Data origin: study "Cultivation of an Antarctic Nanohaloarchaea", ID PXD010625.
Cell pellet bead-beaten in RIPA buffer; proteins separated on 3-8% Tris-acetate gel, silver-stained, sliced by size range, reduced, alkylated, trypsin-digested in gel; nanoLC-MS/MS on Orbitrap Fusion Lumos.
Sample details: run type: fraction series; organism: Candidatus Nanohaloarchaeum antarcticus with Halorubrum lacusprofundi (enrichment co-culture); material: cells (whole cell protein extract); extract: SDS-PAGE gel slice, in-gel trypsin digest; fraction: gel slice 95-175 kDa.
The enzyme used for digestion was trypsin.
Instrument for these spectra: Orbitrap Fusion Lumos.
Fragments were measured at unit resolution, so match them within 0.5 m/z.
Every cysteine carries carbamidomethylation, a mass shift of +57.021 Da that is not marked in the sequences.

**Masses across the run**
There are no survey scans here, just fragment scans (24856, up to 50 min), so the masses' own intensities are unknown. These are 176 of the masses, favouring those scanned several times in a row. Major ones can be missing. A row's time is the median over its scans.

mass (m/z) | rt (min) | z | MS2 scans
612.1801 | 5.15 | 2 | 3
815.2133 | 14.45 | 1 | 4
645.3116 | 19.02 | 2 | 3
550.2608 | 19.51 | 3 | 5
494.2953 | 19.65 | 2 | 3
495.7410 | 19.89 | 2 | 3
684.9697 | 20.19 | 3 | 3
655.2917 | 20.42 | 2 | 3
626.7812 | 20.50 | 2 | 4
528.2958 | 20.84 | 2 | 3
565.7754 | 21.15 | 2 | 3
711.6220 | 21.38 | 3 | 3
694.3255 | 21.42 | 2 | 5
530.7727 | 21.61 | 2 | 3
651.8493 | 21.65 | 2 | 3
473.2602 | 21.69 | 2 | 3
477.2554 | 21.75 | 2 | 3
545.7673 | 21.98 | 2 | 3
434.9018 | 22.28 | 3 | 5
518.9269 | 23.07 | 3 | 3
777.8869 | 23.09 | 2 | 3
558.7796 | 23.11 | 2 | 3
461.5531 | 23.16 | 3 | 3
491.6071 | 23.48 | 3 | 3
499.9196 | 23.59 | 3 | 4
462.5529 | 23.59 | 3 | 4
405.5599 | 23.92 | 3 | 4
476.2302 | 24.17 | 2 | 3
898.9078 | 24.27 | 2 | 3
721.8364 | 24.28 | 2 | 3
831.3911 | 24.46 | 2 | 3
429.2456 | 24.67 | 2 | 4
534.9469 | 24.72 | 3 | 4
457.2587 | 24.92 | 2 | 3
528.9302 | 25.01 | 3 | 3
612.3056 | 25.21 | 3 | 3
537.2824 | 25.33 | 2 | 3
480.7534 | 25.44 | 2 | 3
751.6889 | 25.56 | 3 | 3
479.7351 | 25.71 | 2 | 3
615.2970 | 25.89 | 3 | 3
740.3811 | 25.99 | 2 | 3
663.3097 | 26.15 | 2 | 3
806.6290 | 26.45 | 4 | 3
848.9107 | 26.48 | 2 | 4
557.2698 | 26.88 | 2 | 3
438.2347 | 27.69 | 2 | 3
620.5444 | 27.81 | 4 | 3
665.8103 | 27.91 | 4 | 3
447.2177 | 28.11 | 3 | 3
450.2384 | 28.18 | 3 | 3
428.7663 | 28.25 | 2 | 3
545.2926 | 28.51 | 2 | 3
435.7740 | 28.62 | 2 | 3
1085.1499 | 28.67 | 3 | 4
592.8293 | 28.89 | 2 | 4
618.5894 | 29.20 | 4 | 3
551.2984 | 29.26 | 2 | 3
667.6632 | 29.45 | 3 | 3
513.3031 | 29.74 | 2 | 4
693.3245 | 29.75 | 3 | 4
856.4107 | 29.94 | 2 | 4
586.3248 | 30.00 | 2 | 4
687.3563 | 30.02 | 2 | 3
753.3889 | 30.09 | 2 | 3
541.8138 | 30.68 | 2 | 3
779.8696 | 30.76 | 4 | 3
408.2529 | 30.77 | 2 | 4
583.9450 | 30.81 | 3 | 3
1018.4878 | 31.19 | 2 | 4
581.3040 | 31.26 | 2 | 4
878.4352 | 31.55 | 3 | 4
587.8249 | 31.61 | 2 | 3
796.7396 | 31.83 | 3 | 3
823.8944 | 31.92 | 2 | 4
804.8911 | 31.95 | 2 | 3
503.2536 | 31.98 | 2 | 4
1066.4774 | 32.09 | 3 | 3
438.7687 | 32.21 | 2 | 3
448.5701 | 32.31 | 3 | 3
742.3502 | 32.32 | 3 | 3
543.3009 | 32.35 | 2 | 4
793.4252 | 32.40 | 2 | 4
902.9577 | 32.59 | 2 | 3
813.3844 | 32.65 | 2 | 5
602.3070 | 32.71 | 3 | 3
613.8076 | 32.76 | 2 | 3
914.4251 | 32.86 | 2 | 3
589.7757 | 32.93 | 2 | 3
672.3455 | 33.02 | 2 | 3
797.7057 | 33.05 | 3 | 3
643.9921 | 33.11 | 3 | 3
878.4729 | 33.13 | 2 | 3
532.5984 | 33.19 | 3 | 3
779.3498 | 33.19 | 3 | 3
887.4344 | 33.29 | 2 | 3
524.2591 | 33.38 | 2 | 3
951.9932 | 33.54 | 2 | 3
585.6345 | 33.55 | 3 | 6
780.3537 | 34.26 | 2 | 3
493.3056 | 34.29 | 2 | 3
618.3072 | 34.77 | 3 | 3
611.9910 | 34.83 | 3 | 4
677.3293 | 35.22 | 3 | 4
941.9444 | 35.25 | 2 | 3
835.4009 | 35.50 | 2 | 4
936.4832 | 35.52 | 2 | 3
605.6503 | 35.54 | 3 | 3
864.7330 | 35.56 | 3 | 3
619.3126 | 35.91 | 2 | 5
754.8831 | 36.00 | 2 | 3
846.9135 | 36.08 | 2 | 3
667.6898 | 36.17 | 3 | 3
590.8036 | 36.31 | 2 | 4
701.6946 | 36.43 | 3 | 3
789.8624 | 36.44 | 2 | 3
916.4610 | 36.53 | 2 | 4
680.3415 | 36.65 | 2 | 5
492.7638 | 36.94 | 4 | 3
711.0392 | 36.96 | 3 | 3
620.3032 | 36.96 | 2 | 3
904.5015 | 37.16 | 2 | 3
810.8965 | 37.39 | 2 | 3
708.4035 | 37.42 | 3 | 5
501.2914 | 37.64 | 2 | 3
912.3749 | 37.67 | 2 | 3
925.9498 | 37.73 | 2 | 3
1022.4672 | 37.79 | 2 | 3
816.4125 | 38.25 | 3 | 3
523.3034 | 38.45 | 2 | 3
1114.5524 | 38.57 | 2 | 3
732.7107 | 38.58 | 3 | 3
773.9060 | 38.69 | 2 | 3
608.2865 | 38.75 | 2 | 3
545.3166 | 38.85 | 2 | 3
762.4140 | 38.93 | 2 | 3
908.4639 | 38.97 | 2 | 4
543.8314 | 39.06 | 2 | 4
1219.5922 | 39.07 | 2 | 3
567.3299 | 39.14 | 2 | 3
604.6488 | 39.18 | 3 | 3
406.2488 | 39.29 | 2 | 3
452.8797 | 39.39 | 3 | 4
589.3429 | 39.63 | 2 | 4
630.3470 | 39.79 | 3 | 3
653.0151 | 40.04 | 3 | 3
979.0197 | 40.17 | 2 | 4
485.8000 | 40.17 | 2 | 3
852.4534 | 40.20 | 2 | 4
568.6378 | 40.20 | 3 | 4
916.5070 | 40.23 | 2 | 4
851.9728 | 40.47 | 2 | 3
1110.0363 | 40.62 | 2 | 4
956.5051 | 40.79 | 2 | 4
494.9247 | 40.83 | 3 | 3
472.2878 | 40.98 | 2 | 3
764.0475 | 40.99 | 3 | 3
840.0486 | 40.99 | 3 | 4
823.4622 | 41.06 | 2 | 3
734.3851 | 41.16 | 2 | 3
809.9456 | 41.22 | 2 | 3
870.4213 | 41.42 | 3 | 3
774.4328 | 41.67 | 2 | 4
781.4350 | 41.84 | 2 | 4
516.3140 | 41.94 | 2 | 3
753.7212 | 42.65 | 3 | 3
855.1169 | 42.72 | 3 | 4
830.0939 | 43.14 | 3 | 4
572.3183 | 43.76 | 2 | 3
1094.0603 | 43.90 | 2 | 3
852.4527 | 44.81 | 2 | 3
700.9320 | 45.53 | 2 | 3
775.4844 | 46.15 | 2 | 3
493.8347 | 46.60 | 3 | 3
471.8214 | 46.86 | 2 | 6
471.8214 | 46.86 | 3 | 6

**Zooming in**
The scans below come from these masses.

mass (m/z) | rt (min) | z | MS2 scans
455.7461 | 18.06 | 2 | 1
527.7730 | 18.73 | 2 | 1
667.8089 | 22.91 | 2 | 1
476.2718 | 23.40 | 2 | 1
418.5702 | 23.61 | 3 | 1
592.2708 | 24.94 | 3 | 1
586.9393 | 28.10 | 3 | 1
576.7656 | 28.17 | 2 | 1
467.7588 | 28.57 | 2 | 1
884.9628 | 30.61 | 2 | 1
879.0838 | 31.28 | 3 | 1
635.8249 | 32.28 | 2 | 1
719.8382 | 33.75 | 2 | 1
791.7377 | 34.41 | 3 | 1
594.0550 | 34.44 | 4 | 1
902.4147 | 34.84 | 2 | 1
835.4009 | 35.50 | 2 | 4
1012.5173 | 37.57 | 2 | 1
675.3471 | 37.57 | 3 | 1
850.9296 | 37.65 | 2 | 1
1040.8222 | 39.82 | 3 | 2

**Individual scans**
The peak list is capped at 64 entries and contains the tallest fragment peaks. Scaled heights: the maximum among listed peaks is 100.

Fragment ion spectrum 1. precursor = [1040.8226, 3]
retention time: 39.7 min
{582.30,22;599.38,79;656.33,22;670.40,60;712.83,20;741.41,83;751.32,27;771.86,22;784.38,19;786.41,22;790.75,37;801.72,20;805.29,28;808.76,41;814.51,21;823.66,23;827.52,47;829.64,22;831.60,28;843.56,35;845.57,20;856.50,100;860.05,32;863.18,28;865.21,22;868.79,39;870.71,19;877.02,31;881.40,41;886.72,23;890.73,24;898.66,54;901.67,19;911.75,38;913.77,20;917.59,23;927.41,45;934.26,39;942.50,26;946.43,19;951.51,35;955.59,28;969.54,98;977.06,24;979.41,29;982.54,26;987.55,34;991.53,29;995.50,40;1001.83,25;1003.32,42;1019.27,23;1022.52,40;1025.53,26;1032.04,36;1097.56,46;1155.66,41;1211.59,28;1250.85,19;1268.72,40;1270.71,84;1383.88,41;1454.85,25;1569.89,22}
Explained peaks:
599.38 y5
670.40 y6 +A
741.41 y7 +A
856.50 y8 +D
1155.66 y11 +DAL
1270.71 y12 +D
1383.88 y13 +L
1454.85 y14 +A
1569.89 y15 +D
927.41 y18(2+) +PDA
955.59 y19(2+) +G
751.32 b10
1097.56 b13 +FAQ
1211.59 b15 +GG
1268.72 b16 +G
582.30 y5-NH3
951.51 b12-H2O
1032.04 b24-H2O(2+)
969.54 b12 or y9
Putative peptide: VGGGGGGPPDFAQGGGPDADALDDALDAAPDVLR (confidence 90%)

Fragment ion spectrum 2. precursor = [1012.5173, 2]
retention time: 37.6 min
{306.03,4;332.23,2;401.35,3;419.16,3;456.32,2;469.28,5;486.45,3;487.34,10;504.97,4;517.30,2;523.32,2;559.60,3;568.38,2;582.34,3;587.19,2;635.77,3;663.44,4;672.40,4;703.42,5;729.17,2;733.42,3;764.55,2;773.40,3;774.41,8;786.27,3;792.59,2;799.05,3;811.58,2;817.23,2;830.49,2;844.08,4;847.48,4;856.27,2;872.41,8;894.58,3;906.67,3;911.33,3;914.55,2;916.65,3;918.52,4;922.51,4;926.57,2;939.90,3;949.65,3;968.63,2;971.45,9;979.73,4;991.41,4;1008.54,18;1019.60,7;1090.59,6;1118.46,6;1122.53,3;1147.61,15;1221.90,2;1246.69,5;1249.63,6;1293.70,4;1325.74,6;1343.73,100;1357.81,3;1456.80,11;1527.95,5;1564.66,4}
Explained peaks:
487.34 y5
733.42 y7 +MD
847.48 y8 +N
918.52 y9 +A
1019.60 y10 +T
1090.59 y11 +A
1147.61 y12 +G
1246.69 y13 +V
1343.73 y14 +P
672.40 y14(2+)
1456.80 y15 +L
1527.95 y16 +A
764.55 y16(2+)
568.38 b5
830.49 y8-NH3
1325.74 y14-H2O
332.23 b3-H2O
663.44 b6-H2O
916.65 b9-H2O
Putative peptide: VYSFALPVGATANMDGAAIR (confidence 99%)

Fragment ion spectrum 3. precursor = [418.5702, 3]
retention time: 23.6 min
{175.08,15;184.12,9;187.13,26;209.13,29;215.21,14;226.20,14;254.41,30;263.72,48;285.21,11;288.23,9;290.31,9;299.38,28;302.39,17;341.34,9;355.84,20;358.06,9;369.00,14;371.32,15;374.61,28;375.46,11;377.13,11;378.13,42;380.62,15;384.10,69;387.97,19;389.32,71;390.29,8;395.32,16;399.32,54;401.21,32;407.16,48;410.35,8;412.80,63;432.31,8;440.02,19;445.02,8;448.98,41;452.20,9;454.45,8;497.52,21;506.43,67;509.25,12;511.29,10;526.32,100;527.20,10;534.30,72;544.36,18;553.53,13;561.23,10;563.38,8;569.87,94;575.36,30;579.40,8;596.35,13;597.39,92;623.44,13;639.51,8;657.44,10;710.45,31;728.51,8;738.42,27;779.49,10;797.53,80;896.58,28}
Explained peaks:
175.08 y1 +R
288.23 y2 +L
389.32 y3 +T
526.32 y4 +H
597.39 y5 +A
299.38 y5(2+)
710.45 y6 +L
797.53 y7 +S
399.32 y7(2+)
896.58 y8 +V
448.98 y8(2+)
506.43 y9(2+) +D
544.36 b5
657.44 b6 +L
728.51 b7 +A
371.32 y3-H2O
579.40 y5-H2O
226.20 b2-NH3
639.51 b6-H2O
215.21 a2
263.72 y4(2+) or b5-H2O(2+)
355.84 y6(2+) or b7-H2O(2+)
412.80 p-H2O(3+)
527.20 y4 M+1
Putative peptide: NKDVSLAHTLR (confidence 99%)

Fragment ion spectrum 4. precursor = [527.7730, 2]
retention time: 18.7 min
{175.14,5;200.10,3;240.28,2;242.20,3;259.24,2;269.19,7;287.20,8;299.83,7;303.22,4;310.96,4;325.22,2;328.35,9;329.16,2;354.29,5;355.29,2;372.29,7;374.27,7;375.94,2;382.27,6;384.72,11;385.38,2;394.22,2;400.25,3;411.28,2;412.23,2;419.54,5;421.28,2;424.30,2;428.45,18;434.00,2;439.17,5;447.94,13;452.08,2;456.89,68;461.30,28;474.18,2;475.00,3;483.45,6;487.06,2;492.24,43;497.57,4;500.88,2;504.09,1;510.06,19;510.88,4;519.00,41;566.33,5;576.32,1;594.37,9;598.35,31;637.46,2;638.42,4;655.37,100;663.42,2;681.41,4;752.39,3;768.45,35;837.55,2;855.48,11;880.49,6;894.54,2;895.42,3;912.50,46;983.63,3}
Explained peaks:
175.14 y1 +R
303.22 y2 +Q
374.27 y3 +A
461.30 y4 +S
598.35 y5 +H
299.83 y5(2+)
655.37 y6 +G
328.35 y6(2+)
768.45 y7 +L
384.72 y7(2+)
855.48 y8 +S
428.45 y8(2+)
912.50 y9 +G
456.89 y9(2+)
983.63 y10 +A
492.24 y10(2+)
200.10 b3 +AAG
287.20 b4 +S
400.25 b5 +L
594.37 b7 +GH
681.41 b8 +S
752.39 b9 +A
880.49 b10 +Q
638.42 y6-NH3
895.42 y9-NH3
447.94 y9-H2O(2+)
269.19 b4-H2O
382.27 b5-H2O
576.32 b7-H2O
259.24 a4
372.29 a5
566.33 a7
519.00 p-H2O(2+)
Putative peptide: AAGSLGHSAQR (confidence 99%)

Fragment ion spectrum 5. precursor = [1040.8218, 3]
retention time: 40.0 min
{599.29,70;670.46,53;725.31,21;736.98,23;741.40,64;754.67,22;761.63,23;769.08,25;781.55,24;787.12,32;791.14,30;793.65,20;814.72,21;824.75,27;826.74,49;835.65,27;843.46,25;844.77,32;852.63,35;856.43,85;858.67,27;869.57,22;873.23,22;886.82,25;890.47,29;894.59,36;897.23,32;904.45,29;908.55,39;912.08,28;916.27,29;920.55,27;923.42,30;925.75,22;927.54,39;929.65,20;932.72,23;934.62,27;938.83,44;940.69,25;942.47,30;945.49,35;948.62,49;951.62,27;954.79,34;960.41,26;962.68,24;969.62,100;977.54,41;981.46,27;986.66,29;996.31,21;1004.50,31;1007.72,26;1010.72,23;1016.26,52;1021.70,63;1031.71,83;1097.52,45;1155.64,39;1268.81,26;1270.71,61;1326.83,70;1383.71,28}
Same precursor as scan 1 and at about the same time. Recurring here: that scan's b13, y5, y6, y7, y8, y11, y12 and y13.
Explained peaks:
599.29 y5
670.46 y6 +A
741.40 y7 +A
856.43 y8 +D
969.62 y9 +L
1155.64 y11 +DA
1270.71 y12 +D
1383.71 y13 +L
1097.52 b13
869.57 b21(2+) or y17-H2O(2+)
Putative peptide: VGGGGGGPPDFAQGGGPDADALDDALDAAPDVLR (confidence 90%)

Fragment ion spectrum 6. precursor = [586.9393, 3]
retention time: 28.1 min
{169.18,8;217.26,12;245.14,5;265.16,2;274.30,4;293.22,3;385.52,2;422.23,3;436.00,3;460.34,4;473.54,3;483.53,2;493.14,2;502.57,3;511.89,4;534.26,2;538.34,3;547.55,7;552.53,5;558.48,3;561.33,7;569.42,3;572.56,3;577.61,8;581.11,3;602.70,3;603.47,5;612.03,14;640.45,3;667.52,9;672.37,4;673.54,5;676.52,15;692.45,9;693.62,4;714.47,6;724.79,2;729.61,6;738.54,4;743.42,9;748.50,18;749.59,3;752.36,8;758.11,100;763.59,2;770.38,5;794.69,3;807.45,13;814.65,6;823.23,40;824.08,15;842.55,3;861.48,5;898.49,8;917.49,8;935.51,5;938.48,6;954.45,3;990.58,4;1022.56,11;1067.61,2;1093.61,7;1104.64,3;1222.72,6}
Explained peaks:
274.30 y2 +VR
460.34 y4 +GE
561.33 y5 +T
692.45 y6 +M
807.45 y7 +D
935.51 y8 +K
1022.56 y9 +S
511.89 y9(2+)
1093.61 y10 +A
547.55 y10(2+)
1222.72 y11 +E
612.03 y11(2+)
676.52 y12(2+) +E
758.11 y13(2+) +Y
823.23 y14(2+) +M
245.14 b2 +LM
1067.61 b9
534.26 b9(2+)
743.42 b13(2+)
917.49 y8-H2O
667.52 y12-H2O(2+)
217.26 a2
693.62 y6 M+1
Putative peptide: LMYEEASKDMTGEVR (confidence 99%)

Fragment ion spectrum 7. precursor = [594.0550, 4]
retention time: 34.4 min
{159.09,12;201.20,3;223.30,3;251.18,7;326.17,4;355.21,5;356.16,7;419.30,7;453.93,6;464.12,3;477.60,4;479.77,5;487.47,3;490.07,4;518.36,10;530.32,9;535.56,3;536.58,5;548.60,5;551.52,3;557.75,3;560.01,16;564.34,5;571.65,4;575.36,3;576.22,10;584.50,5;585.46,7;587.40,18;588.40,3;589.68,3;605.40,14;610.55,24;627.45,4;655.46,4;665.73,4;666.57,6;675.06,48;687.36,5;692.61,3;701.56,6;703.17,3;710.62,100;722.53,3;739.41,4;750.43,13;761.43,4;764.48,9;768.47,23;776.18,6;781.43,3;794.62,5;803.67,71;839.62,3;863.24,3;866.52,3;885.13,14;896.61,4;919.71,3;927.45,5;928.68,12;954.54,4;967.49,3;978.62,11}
Explained peaks:
587.40 y5
750.43 y6 +Y
560.01 y9(2+) +PDR
610.55 y10(2+) +T
675.06 y11(2+) +E
710.62 y12(2+) +A
803.67 y13(2+) +W
928.68 y15(2+) +SY
251.18 b2 +HL
419.30 b4 +PA
518.36 b5 +V
605.40 b6 +S
768.47 b7 +Y
954.54 b8 +W
530.32 y13-H2O(3+) or y13-NH3(3+)
885.13 y14(2+) or b15-H2O(2+)
159.09 immonium W
588.40 y5 M+1
Putative peptide: HLPAVSYWAETPDRYVELAR (confidence 99%)

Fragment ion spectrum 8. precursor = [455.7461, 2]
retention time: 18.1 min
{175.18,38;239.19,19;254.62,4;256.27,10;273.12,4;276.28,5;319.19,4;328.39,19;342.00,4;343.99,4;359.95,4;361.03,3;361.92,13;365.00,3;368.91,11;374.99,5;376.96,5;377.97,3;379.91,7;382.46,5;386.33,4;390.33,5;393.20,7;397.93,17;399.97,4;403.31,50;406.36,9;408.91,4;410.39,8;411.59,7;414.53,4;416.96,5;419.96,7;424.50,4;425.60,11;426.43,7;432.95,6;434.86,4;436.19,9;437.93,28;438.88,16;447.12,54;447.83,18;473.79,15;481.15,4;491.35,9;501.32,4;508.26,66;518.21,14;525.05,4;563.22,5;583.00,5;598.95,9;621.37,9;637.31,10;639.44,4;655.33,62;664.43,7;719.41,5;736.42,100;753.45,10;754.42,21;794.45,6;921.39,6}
Explained peaks:
175.18 y1 +R
403.31 y3 +ID
518.21 y4 +D
655.33 y5 +H
328.39 y5(2+)
406.36 y6(2+) +R
256.27 b2 +VR
393.20 b3 +H
508.26 b4 +D
621.37 b5 +I
736.42 b6 +D
368.91 b6(2+)
273.12 y2-NH3
386.33 y3-NH3
501.32 y4-NH3
637.31 y5-H2O
794.45 y6-NH3
239.19 b2-NH3
491.35 b4-NH3
719.41 b6-NH3
447.12 p-H2O(2+)
Putative peptide: VRHDIDR (confidence 99%)

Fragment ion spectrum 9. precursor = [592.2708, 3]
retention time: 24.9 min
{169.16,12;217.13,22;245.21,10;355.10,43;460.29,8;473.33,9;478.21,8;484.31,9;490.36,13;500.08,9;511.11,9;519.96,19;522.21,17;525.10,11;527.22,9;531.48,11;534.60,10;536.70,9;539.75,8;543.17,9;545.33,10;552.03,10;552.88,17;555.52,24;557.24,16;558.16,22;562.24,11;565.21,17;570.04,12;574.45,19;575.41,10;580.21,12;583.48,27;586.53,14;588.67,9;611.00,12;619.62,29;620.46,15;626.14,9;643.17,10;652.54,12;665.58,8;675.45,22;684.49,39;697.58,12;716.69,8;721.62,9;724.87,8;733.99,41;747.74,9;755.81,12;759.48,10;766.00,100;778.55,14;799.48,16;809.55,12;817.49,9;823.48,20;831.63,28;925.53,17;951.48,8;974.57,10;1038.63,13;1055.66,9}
Against scan 6, the neutral mass is about 15.99 Da heavier. Recurring here: scan 6's b2 and y4. Moved by the same mass, divided by the ion's charge: scan 6's y7 to 823.48, y8 to 951.48, y9 to 1038.63, y9(2+) to 519.96, y10(2+) to 555.52.
Explained peaks:
460.29 y4
355.10 y6(2+) +M(ox)T
823.48 y7 +D
951.48 y8 +K
1038.63 y9 +S
519.96 y9(2+)
555.52 y10(2+) +A
684.49 y12(2+) +EE
766.00 y13(2+) +Y
831.63 y14(2+) +M
245.21 b2 +LM
217.13 a2
586.53 p-H2O(3+)
Putative peptide: LMYEEASKDM(ox)TGEVR (confidence 99%)

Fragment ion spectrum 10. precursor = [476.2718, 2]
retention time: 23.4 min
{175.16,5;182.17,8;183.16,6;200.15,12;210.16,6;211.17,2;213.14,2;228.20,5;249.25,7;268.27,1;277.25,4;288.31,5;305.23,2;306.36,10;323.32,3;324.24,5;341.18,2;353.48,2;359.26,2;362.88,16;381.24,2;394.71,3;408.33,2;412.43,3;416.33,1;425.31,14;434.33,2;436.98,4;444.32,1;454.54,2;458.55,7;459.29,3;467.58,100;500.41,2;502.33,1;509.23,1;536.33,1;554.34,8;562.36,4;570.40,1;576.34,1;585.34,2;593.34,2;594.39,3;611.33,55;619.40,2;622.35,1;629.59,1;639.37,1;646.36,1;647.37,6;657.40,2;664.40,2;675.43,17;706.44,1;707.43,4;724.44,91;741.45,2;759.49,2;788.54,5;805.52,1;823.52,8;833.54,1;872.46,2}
Explained peaks:
175.16 y1 +R
288.31 y2 +I
425.31 y3 +H
554.34 y4 +E
611.33 y5 +G
306.36 y5(2+)
724.44 y6 +L
362.88 y6(2+)
823.52 y7 +V
412.43 y7(2+)
228.20 b2 +QV
594.39 y5-NH3
707.43 y6-NH3
210.16 b2-H2O
323.32 b3-H2O
324.24 b3-NH3
381.24 b4-NH3
647.37 b6-NH3
200.15 a2
467.58 p-H2O(2+)
Putative peptide: QVLGEHIR (confidence 99%)

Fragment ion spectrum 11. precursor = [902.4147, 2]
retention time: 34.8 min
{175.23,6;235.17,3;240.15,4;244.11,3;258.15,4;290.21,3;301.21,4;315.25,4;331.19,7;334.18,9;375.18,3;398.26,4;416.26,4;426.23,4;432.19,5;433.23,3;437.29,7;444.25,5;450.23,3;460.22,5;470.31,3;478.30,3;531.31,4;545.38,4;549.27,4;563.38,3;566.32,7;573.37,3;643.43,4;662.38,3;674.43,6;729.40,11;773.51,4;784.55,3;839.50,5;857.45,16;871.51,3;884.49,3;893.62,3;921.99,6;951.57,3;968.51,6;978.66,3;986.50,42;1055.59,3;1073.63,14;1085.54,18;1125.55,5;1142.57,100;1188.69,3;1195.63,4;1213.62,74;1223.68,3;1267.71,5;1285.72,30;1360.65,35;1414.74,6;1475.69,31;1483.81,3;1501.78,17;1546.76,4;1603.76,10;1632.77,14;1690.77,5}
Explained peaks:
175.23 y1 +R
290.21 y2 +D
437.29 y3 +F
566.32 y4 +E
729.40 y5 +Y
857.45 y6 +Q
986.50 y7 +E
1085.54 y8 +V
1142.57 y9 +G
1213.62 y10 +A
1360.65 y11 +F
1475.69 y12 +D
1546.76 y13 +A
1603.76 y14 +G
1690.77 y15 +S
258.15 b3 +LSG
444.25 b5 +AD
662.38 b7 +FA
549.27 y4-NH3
839.50 y6-H2O
968.51 y7-H2O
1125.55 y9-NH3
1195.63 y10-H2O
240.15 b3-H2O
426.23 b5-H2O
573.37 b6-H2O
301.21 a4
416.26 a5
563.38 a6
893.62 p-H2O(2+)
Putative peptide: LSGADFAGVEQYEFDR (confidence 99%)

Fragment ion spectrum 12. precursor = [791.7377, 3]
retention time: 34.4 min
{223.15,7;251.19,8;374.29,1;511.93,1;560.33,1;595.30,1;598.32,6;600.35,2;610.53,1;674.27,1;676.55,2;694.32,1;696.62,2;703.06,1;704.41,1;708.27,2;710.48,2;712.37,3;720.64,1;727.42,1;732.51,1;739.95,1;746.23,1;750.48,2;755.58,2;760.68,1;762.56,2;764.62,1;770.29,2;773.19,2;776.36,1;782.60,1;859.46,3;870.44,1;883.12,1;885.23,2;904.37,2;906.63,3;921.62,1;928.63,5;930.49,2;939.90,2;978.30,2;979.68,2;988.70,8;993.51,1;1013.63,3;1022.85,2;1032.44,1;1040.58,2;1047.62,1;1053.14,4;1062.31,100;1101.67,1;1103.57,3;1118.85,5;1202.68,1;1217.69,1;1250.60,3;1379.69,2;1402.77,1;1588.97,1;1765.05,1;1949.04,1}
Explained peaks:
906.63 y7
928.63 y15(2+)
978.30 y16(2+) +V
1013.63 y17(2+) +A
1062.31 y18(2+) +P
251.19 b2 +HL
1053.14 y18-H2O(2+)
223.15 a2
Putative peptide: HLPAVSYWAETPDRYVELAR (confidence 99%)

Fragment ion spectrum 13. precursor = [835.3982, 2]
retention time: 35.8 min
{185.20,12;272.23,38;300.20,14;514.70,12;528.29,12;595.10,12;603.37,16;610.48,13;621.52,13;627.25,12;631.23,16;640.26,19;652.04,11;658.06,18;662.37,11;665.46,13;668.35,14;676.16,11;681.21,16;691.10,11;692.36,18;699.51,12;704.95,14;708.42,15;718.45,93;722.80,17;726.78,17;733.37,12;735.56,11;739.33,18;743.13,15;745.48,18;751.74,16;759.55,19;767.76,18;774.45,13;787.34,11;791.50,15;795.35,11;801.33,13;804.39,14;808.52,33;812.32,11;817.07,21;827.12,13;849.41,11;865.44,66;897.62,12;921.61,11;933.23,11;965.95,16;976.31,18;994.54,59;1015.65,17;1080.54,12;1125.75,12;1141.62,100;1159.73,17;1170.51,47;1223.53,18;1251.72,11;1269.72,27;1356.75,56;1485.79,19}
Explained peaks:
621.52 y5
718.45 y6 +P
865.44 y7 +F
994.54 y8 +E
1141.62 y9 +F
1269.72 y10 +Q
1356.75 y11 +S
1485.79 y12 +E
185.20 b2 +LA
603.37 y5-H2O
Putative peptide: LAESQFEFPMSEVR (confidence 99%)

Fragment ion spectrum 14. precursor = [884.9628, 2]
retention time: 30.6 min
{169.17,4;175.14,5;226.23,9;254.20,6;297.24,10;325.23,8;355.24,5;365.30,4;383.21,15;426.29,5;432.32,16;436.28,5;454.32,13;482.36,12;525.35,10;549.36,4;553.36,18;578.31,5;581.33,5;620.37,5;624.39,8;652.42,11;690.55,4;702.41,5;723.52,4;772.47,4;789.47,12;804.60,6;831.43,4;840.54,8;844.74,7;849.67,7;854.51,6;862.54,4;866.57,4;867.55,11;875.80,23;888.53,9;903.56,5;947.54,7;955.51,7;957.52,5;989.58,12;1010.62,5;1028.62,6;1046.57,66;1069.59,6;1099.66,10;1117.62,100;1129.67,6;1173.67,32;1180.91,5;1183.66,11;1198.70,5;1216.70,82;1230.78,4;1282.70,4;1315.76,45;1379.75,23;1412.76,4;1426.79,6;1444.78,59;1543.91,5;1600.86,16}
Explained peaks:
175.14 y1 +R
432.32 y4 +GSL
789.47 y7 +NQD
888.53 y8 +V
989.58 y9 +T
1046.57 y10 +G
1117.62 y11 +A
1216.70 y12 +V
1315.76 y13 +V
1444.78 y14 +E
1543.91 y15 +V
1600.86 y16 +G
849.67 y17(2+) +P
169.17 b2 +AP
226.23 b3 +G
325.23 b4 +V
454.32 b5 +E
553.36 b6 +V
652.42 b7 +V
723.52 b8 +A
1028.62 y10-H2O
1099.66 y11-H2O
1198.70 y12-H2O
1426.79 y14-H2O
840.54 y17-H2O(2+)
436.28 b5-H2O
297.24 a4
426.29 a5
525.35 a6
624.39 a7
875.80 p-H2O(2+)
Putative peptide: APGVEVVAGTVNQDGSLR (confidence 99%)

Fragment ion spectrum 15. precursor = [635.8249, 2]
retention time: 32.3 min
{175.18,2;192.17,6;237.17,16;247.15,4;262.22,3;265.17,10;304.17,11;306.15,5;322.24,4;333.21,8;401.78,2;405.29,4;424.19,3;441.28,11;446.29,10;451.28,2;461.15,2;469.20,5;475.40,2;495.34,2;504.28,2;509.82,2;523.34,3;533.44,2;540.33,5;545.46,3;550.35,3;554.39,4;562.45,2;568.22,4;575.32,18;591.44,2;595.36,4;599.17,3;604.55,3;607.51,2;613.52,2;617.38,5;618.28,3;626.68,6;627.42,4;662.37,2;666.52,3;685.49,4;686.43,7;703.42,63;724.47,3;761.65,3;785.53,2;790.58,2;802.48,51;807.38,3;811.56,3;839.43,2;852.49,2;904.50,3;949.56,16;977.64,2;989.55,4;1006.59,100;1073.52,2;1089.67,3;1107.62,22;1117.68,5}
Explained peaks:
175.18 y1 +R
262.22 y2 +S
333.21 y3 +A
446.29 y4 +I
575.32 y5 +E
703.42 y6 +Q
802.48 y7 +V
401.78 y7(2+)
949.56 y8 +F
475.40 y8(2+)
1006.59 y9 +G
1107.62 y10 +T
554.39 y10(2+)
265.17 b2 +YT
322.24 b3 +G
469.20 b4 +F
568.22 b5 +V
685.49 y6-H2O
686.43 y6-NH3
785.53 y7-NH3
989.55 y9-NH3
1089.67 y10-H2O
247.15 b2-H2O
304.17 b3-H2O
451.28 b4-H2O
550.35 b5-H2O
807.38 b7-H2O
237.17 a2
441.28 a4
540.33 a5
Putative peptide: YTGFVQEIASR (confidence 99%)

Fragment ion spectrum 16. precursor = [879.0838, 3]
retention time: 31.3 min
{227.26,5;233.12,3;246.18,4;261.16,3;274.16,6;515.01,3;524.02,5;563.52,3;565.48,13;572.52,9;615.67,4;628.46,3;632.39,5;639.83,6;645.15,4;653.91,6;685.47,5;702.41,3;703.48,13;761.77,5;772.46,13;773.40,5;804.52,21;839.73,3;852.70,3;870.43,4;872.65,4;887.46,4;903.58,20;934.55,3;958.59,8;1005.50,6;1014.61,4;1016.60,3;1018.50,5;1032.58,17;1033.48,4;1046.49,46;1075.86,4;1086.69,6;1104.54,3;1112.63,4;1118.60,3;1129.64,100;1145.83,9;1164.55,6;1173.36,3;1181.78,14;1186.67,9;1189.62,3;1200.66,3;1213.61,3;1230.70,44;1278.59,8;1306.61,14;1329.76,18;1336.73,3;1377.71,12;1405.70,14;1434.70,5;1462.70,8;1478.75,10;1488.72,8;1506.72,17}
Explained peaks:
632.39 y5
703.48 y6 +A
804.52 y7 +T
903.58 y8 +V
1032.58 y9 +E
1129.64 y10 +P
565.48 y10(2+)
1230.70 y11 +T
1329.76 y12 +V
852.70 y15(2+) +NPY
1016.60 y18(2+) +RDG
1145.83 y21(2+) +GSD
1181.78 y22(2+) +A
274.16 b2 +SW
1046.49 b10
572.52 b11(2+) +P
1306.61 b12 +Y
653.91 b12(2+)
1405.70 b13 +V
1506.72 b14 +T
685.47 y6-H2O
1014.61 y9-H2O
1112.63 y10-NH3
1488.72 b14-H2O
246.18 a2
1018.50 a10
1278.59 a12
1377.71 a13
1478.75 a14
1033.48 y9 M+1
Putative peptide: SWAGSDRDGNPYVTPEVTANTLER (confidence 99%)

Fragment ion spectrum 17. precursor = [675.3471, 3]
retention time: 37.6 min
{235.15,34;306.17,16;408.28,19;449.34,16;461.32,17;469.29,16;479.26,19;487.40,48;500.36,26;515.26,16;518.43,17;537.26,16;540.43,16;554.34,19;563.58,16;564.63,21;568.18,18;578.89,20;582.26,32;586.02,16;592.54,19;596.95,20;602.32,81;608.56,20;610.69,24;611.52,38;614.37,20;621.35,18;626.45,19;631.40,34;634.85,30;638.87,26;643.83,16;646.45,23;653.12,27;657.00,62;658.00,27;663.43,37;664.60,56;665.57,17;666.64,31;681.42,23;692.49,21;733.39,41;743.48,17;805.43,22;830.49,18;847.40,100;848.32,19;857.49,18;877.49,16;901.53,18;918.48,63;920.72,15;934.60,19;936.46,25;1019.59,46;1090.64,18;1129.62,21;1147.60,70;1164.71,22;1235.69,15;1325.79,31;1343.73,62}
The same neutral mass as scan 2, at another charge and at about the same time. The peaks in common include that scan's y5, y7, y8, y9, y10, y11, y12 and y14.
Explained peaks:
487.40 y5
602.32 y6 +D
733.39 y7 +M
847.40 y8 +N
918.48 y9 +A
1019.59 y10 +T
1090.64 y11 +A
1147.60 y12 +G
1343.73 y14 +PV
568.18 b5
681.42 b6 +L
877.49 b8 +PV
934.60 b9 +G
646.45 b13(2+)
1129.62 y12-H2O
479.26 b4-H2O
235.15 a2
469.29 y5-H2O or a4
663.43 b6-H2O or y14-H2O(2+)
848.32 y8 M+1
Putative peptide: VYSFALPVGATANMDGAAIR (confidence 99%)

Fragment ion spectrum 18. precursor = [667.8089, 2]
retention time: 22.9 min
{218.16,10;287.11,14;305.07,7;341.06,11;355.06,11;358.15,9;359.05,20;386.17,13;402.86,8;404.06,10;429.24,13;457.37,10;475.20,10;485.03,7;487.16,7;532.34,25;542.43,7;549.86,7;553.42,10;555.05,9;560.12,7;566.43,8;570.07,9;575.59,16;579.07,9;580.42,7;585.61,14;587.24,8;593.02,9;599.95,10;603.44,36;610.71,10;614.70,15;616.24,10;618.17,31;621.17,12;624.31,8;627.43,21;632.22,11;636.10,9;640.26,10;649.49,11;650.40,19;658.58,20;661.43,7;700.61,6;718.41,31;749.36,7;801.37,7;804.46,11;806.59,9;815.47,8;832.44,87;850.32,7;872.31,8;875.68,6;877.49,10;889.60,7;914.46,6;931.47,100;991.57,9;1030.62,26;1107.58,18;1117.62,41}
Explained peaks:
532.34 y6
603.44 y7 +A
718.41 y8 +D
832.44 y9 +N
931.47 y10 +V
1030.62 y11 +V
1117.62 y12 +S
218.16 b2 +GC
305.07 b3 +S
815.47 y9-NH3
914.46 y10-NH3
287.11 b3-H2O
386.17 b4-H2O
457.37 y5-H2O or y10-H2O(2+)
475.20 y5 or a5
Putative peptide: GCSVVNDAGGATAR (confidence 99%)

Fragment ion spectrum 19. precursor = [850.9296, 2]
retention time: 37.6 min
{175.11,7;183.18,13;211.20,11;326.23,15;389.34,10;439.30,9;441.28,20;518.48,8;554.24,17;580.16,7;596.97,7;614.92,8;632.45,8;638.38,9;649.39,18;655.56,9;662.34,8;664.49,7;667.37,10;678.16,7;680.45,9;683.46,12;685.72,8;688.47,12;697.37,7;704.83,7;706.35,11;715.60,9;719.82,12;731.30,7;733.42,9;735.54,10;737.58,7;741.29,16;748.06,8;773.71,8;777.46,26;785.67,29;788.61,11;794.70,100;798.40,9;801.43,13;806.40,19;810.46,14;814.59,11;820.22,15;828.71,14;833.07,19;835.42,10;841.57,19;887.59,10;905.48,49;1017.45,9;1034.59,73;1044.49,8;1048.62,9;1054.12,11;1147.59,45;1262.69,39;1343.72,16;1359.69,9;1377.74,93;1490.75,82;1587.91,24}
Explained peaks:
175.11 y1 +R
389.34 y3 +TL
518.48 y4 +E
777.46 y6 +QM
905.48 y7 +Q
1034.59 y8 +E
1147.59 y9 +L
1262.69 y10 +D
1377.74 y11 +D
1490.75 y12 +L
1587.91 y13 +P
794.70 y13(2+)
211.20 b2 +IP
439.30 b4 +LD
554.24 b5 +D
667.37 b6 +L
887.59 y7-H2O
1017.45 y8-NH3
1359.69 y11-H2O
680.45 y11-H2O(2+)
183.18 a2
649.39 y5 or b6-H2O
Putative peptide: IPLDDLEQQMETLR (confidence 99%)

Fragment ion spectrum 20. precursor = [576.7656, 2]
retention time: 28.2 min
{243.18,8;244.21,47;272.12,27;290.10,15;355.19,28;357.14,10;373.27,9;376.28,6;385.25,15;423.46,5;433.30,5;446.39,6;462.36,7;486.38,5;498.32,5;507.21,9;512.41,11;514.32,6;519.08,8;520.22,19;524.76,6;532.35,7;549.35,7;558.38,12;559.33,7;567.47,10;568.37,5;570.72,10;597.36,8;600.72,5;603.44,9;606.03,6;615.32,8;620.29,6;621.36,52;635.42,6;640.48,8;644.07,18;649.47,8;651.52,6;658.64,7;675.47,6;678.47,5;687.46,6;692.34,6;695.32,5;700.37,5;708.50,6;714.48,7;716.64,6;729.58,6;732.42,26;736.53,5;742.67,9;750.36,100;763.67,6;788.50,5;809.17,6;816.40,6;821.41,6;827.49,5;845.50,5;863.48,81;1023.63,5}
Explained peaks:
244.21 y2 +PK
373.27 y3 +E
520.22 y4 +F
621.36 y5 +T
750.36 y6 +E
863.48 y7 +I
1023.63 y8 +C
512.41 y8(2+)
290.10 b2 +EC
532.35 b4 +IE
355.19 y3-H2O
732.42 y6-H2O
845.50 y7-H2O
272.12 b2-H2O
385.25 b3-H2O
615.32 b5-H2O
Putative peptide: ECIETFEPK (confidence 99%)

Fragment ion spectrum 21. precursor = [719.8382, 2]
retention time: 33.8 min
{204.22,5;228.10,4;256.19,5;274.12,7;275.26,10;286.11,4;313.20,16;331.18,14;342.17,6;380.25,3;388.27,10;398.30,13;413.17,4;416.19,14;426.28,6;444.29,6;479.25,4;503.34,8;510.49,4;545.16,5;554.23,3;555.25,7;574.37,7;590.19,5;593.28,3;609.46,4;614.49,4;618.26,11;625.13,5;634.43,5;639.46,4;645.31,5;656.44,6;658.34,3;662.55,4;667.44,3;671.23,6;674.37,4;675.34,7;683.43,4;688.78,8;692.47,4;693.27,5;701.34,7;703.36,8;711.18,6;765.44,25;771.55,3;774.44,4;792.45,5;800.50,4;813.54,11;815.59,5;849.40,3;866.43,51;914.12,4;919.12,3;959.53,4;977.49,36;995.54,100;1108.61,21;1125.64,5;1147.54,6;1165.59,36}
Explained peaks:
204.22 y2 +GK
275.26 y3 +A
388.27 y4 +L
503.34 y5 +D
618.26 y6 +D
765.44 y7 +F
866.43 y8 +T
995.54 y9 +E
1108.61 y10 +I
1165.59 y11 +G
274.12 b3 +DGT
331.18 b4 +G
444.29 b5 +I
674.37 b7 +ET
849.40 y8-NH3
977.49 y9-H2O
256.19 b3-H2O
313.20 b4-H2O
426.28 b5-H2O
555.25 b6-H2O
416.19 a5
Putative peptide: DGTGIETFDDLAGK (confidence 99%)

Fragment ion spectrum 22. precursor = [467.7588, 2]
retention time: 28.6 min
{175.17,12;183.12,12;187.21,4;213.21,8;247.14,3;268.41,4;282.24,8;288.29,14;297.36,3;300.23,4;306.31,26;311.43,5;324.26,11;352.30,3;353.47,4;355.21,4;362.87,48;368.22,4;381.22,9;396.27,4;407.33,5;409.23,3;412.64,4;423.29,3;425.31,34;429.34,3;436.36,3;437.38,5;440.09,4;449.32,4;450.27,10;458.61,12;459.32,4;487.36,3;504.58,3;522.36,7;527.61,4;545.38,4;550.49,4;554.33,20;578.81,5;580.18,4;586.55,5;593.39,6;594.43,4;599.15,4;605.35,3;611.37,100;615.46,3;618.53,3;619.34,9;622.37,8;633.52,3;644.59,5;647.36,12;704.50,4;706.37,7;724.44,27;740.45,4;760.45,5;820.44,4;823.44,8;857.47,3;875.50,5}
Against scan 10, this peptide measures about 17.03 Da lighter. The peaks in common include scan 10's y1, y2, y3, y4, y5, y6, y6(2+) and y7.
Explained peaks:
175.17 y1 +R
288.29 y2 +I
425.31 y3 +H
554.33 y4 +E
611.37 y5 +G
724.44 y6 +L
362.87 y6(2+)
823.44 y7 +V
324.26 b3 +(pyro)-QVL
381.22 b4 +G
647.36 b6 +EH
760.45 b7 +I
407.33 y3-H2O
593.39 y5-H2O
706.37 y6-H2O
183.12 a2
619.34 a6
306.31 b3-H2O or y5(2+)
458.61 p-H2O(2+)
Putative peptide: (pyro)-QVLGEHIR (confidence 99%)

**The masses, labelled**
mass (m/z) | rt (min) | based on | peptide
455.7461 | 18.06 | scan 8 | VRHDIDR
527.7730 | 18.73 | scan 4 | AAGSLGHSAQR
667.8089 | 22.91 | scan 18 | GCSVVNDAGGATAR
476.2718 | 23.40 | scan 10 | QVLGEHIR
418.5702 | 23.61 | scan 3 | NKDVSLAHTLR
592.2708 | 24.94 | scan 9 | LMYEEASKDM(ox)TGEVR
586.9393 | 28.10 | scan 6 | LMYEEASKDMTGEVR
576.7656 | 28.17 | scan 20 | ECIETFEPK
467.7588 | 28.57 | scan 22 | (pyro)-QVLGEHIR
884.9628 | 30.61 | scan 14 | APGVEVVAGTVNQDGSLR
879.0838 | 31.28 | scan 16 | SWAGSDRDGNPYVTPEVTANTLER
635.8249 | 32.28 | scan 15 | YTGFVQEIASR
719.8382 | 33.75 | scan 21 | DGTGIETFDDLAGK
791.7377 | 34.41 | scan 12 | HLPAVSYWAETPDRYVELAR
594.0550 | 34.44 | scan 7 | HLPAVSYWAETPDRYVELAR
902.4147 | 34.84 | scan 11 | LSGADFAGVEQYEFDR
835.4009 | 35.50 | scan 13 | LAESQFEFPMSEVR
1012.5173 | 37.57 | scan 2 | VYSFALPVGATANMDGAAIR
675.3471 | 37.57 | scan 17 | VYSFALPVGATANMDGAAIR
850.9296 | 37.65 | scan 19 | IPLDDLEQQMETLR
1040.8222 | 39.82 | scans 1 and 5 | VGGGGGGPPDFAQGGGPDADALDDALDAAPDVLR